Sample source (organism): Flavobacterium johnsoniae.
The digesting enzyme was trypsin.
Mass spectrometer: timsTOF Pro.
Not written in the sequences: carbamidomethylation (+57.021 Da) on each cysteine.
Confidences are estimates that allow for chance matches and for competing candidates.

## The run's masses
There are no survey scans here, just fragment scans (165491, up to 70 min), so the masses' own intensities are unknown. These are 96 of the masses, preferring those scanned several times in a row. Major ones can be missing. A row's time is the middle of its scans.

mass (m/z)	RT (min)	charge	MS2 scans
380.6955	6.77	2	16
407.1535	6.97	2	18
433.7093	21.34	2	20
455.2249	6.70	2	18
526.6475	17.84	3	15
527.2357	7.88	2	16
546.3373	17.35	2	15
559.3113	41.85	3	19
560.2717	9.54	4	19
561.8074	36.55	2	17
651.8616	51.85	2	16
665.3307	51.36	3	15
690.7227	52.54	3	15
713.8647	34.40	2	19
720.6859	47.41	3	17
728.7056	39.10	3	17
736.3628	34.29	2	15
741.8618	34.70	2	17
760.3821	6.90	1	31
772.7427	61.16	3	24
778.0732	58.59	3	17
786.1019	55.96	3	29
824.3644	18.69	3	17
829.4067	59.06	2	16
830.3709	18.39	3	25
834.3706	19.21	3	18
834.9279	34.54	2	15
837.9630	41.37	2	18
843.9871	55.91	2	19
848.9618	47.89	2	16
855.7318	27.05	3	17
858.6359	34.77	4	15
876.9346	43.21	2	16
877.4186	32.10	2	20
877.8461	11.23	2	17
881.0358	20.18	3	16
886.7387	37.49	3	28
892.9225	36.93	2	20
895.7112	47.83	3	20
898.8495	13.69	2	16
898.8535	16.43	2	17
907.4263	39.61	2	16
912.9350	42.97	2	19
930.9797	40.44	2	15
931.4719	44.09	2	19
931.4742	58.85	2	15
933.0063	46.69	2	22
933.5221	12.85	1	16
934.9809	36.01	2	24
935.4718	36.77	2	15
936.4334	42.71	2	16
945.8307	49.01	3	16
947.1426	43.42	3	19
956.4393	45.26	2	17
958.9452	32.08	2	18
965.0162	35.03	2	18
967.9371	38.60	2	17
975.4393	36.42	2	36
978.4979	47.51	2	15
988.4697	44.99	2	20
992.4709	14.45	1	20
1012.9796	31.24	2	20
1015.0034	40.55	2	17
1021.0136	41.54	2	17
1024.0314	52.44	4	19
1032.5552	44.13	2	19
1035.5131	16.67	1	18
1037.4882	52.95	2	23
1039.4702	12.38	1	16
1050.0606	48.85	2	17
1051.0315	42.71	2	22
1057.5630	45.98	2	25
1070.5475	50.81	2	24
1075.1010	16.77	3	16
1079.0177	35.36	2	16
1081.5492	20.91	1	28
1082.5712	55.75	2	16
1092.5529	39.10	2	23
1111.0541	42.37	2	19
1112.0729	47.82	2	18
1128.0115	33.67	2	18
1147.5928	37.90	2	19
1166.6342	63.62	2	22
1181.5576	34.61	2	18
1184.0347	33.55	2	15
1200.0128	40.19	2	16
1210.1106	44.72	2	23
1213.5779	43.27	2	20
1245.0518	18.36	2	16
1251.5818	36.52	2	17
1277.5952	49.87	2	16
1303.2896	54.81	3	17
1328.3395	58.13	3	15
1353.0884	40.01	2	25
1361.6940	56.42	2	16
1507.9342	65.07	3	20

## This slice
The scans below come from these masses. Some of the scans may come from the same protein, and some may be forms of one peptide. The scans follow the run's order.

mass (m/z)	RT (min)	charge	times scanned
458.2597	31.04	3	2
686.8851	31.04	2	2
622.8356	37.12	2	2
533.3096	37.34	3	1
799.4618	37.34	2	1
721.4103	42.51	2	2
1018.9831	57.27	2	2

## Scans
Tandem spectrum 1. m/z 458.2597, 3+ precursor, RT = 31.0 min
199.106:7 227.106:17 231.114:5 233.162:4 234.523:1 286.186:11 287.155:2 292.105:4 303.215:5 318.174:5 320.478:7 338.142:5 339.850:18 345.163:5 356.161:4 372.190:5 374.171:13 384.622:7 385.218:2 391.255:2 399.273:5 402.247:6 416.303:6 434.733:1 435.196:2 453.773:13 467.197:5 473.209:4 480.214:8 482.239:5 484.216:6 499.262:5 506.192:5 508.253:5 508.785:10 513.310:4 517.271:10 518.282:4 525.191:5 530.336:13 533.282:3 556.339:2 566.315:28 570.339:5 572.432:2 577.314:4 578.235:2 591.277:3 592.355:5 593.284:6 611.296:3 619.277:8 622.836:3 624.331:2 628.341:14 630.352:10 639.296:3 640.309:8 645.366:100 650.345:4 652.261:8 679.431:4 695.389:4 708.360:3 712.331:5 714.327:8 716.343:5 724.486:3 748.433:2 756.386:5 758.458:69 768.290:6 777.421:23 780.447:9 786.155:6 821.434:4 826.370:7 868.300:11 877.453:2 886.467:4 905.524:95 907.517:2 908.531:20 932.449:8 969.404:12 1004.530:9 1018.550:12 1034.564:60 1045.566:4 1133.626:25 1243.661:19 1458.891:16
Proposed peptide: LQPEFIDNIRK
Chance of being right: 99%
Competing matches: n/a
Source protein: Fmu (Sun) domain protein (Fjoh_4781, A5FAI6)
Assignments:
303.22: y2
416.30: y3
530.34: y4
645.37: y5
758.46: y6
905.52: y7
1034.56: y8
566.32: y9^2+
630.35: y10^2+
286.19: y2-17
399.27: y3-17
513.31: y4-17
628.34: y5-17
508.79: y8-18^2+
356.16: internal PEF-18
374.17: internal PEF
499.26: internal DNIR

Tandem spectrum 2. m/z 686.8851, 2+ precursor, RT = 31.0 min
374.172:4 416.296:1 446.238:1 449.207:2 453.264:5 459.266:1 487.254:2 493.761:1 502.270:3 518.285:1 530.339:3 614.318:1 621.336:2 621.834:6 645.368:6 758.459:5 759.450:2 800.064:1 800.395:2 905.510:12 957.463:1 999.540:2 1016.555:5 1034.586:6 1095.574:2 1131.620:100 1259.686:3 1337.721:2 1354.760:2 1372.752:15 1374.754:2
Same neutral mass as scan 1, at another charge and at about the same time. Recurring here: that scan's y3, y4, y5, y6 and y7.
Proposed peptide: LQPEFIDNIRK
Chance of being right: 99%
Competing matches: n/a
Source protein: Fmu (Sun) domain protein (Fjoh_4781, A5FAI6)
Assignments:
416.30: y3
530.34: y4
645.37: y5
758.46: y6
905.51: y7
453.26: y7^2+
1131.62: y9
1259.69: y10
957.46: b8
1016.56: y8-18
621.34: y10-18^2+
621.83: y10-17^2+
1372.75: precursor
374.17: internal PEF
487.25: internal PEFI

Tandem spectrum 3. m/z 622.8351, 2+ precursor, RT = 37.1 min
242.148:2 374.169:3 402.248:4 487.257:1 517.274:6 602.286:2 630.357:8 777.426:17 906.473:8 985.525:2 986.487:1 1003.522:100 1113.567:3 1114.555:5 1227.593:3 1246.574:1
Relative to scan 2, this peptide measures about 128.10 Da lighter. Moved by the same mass: scan 2's y4 to 402.25 (y3 here), y5 to 517.27 (y4 here), y6 to 630.36 (y5 here), y7 to 777.43 (y6 here), y9 to 1003.52 (y8 here).
Proposed peptide: LQPEFIDNIR
Chance of being right: 99%
Competing matches: n/a
Source protein: Fmu (Sun) domain protein (Fjoh_4781, A5FAI6)
Assignments:
402.25: y3
517.27: y4
630.36: y5
777.43: y6
906.47: y7
1003.52: y8
242.15: b2
986.49: y8-17
1113.57: y9-18
1114.56: y9-17
374.17: internal PEF
487.26: internal PEFI
602.29: internal PEFID

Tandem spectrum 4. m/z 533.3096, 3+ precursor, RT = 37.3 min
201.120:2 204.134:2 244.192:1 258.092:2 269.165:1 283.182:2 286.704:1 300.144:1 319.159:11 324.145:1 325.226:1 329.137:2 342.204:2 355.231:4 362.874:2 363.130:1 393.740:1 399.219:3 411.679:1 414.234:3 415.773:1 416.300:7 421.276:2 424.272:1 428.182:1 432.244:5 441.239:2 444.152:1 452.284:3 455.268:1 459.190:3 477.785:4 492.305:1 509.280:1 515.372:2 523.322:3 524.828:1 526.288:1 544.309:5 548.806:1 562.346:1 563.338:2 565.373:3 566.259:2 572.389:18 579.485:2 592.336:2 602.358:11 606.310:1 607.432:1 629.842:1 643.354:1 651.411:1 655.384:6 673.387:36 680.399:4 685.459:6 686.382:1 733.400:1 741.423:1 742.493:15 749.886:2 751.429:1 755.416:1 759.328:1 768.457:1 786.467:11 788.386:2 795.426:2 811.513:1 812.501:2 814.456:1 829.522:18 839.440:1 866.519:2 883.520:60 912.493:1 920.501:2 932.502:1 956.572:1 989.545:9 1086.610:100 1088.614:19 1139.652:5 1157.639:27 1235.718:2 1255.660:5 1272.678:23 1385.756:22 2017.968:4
Proposed peptide: VLIDAPCSGLGVLKR
Chance of being right: 99%
Competing matches: n/a
Source protein: Fmu (Sun) domain protein (Fjoh_4781, A5FAI6)
Assignments:
416.30: y3
515.37: y4
572.39: y5
685.46: y6
742.49: y7
829.52: y8
989.55: y9
1086.61: y10
1157.64: y11
1272.68: y12
1385.76: y13
811.51: y8-18
812.50: y8-17
1139.65: y11-18
1255.66: y12-17
741.42: y14-17^2+
258.09: internal PC
342.20: internal LID
444.15: internal DAPC

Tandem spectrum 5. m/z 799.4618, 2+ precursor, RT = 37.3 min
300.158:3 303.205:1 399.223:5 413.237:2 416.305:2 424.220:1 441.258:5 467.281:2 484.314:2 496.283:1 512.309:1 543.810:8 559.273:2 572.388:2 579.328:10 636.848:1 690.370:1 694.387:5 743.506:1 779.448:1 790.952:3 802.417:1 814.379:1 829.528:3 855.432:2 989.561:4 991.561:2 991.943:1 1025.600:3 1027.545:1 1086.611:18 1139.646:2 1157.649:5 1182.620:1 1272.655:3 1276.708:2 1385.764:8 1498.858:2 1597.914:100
Same neutral mass as scan 4, at another charge and at about the same time. The peaks in common include scan 4's y3, y5, y8, y9, y10, y11 and y13.
Proposed peptide: VLIDAPCSGLGVLKR
Chance of being right: 99%
Competing matches: n/a
Source protein: Fmu (Sun) domain protein (Fjoh_4781, A5FAI6)
Assignments:
416.31: y3
572.39: y5
829.53: y8
989.56: y9
1086.61: y10
543.81: y10^2+
1157.65: y11
579.33: y11^2+
636.85: y12^2+
1385.76: y13
1498.86: y14
512.31: b5
1182.62: b12
1139.65: y11-18
484.31: a5
790.95: precursor-17^2+
1597.91: precursor
300.16: internal IDA

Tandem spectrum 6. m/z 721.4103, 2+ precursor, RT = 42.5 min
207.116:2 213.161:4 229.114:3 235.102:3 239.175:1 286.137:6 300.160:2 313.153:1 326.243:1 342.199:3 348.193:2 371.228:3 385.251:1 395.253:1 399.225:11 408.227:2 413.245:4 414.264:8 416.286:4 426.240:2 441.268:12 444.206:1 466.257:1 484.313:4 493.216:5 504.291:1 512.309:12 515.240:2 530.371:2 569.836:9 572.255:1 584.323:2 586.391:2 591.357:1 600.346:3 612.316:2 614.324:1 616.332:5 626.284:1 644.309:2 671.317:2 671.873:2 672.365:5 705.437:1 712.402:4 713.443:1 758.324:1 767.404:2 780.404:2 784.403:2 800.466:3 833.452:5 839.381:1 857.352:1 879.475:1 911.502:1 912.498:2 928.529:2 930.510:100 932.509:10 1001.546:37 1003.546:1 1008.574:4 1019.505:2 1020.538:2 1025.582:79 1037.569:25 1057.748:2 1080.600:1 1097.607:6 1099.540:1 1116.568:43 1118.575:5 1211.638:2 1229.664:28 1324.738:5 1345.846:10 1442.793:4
Relative to scan 4, this peptide measures about 156.10 Da lighter. Shifted by that mass: scan 4's y5 to 416.29 (y4 here), y7 to 586.39 (y6 here), y9 to 833.45 (y8 here), y10 to 930.51 (y9 here), y11 to 1001.55 (y10 here).
Proposed peptide: VLIDAPCSGLGVLK
Chance of being right: 99%
Competing matches: n/a
Source protein: Fmu (Sun) domain protein (Fjoh_4781, A5FAI6)
Assignments:
416.29: y4
586.39: y6
833.45: y8
930.51: y9
1001.55: y10
1116.57: y11
1229.66: y12
671.87: y13^2+
213.16: b2
326.24: b3
441.27: b4
512.31: b5
408.23: y8-18^2+
912.50: y9-18
1099.54: y11-17
1211.64: y12-18
1324.74: y13-18
591.36: b6-18
484.31: a5
712.40: precursor-18^2+
342.20: internal LID

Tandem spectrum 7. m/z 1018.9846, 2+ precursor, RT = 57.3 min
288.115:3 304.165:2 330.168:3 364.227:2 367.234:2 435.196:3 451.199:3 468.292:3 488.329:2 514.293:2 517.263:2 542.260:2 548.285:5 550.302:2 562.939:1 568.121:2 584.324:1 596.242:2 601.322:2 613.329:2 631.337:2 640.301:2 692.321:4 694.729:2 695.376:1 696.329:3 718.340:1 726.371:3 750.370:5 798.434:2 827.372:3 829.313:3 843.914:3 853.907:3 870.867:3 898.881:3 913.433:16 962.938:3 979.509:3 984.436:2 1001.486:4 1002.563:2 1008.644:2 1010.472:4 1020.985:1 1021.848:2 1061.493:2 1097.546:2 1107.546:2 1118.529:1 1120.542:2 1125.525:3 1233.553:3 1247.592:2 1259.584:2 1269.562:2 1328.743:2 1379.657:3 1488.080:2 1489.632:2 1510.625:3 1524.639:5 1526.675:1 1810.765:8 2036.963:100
Proposed peptide: LLASESGFDGFYMALMER
Chance of being right: 90%
Competing matches: n/a
Source protein: Fmu (Sun) domain protein (Fjoh_4781, A5FAI6)
Assignments:
304.17: y2
435.20: y3
548.29: y4
750.37: y6
913.43: y7
1810.77: y16
514.29: b5
601.32: b6
367.23: b4-18
1269.56: b12-18
1010.47: precursor-17^2+
2036.96: precursor

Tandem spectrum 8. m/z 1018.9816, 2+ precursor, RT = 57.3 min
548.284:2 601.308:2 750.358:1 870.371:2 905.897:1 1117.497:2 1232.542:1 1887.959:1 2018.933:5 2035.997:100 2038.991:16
Same precursor as scan 7 and at about the same time. Shared peaks include scan 7's b6, y4 and y6.
Proposed peptide: LLASESGFDGFYMALMER
Chance of being right: 90%
Competing matches: n/a
Source protein: Fmu (Sun) domain protein (Fjoh_4781, A5FAI6)
Assignments:
548.28: y4
750.36: y6
1117.50: y9
1232.54: y10
870.37: y15^2+
905.90: y16^2+
601.31: b6

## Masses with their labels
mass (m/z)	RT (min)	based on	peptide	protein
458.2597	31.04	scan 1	LQPEFIDNIRK	Fmu (Sun) domain protein (A5FAI6)
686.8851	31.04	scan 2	LQPEFIDNIRK	Fmu (Sun) domain protein (A5FAI6)
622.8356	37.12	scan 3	LQPEFIDNIR	Fmu (Sun) domain protein (A5FAI6)
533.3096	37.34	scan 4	VLIDAPCSGLGVLKR	Fmu (Sun) domain protein (A5FAI6)
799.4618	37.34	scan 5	VLIDAPCSGLGVLKR	Fmu (Sun) domain protein (A5FAI6)
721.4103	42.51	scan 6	VLIDAPCSGLGVLK	Fmu (Sun) domain protein (A5FAI6)
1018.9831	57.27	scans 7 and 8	LLASESGFDGFYMALMER	Fmu (Sun) domain protein (A5FAI6)

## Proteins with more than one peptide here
- Scans 1, 2, 3, 4, 5, 6, 7 and 8: 5 peptides of Fmu (Sun) domain protein (Fjoh_4781, A5FAI6). These scans cover residues 298-312, 320-330 and 385-402 of its 404 residues.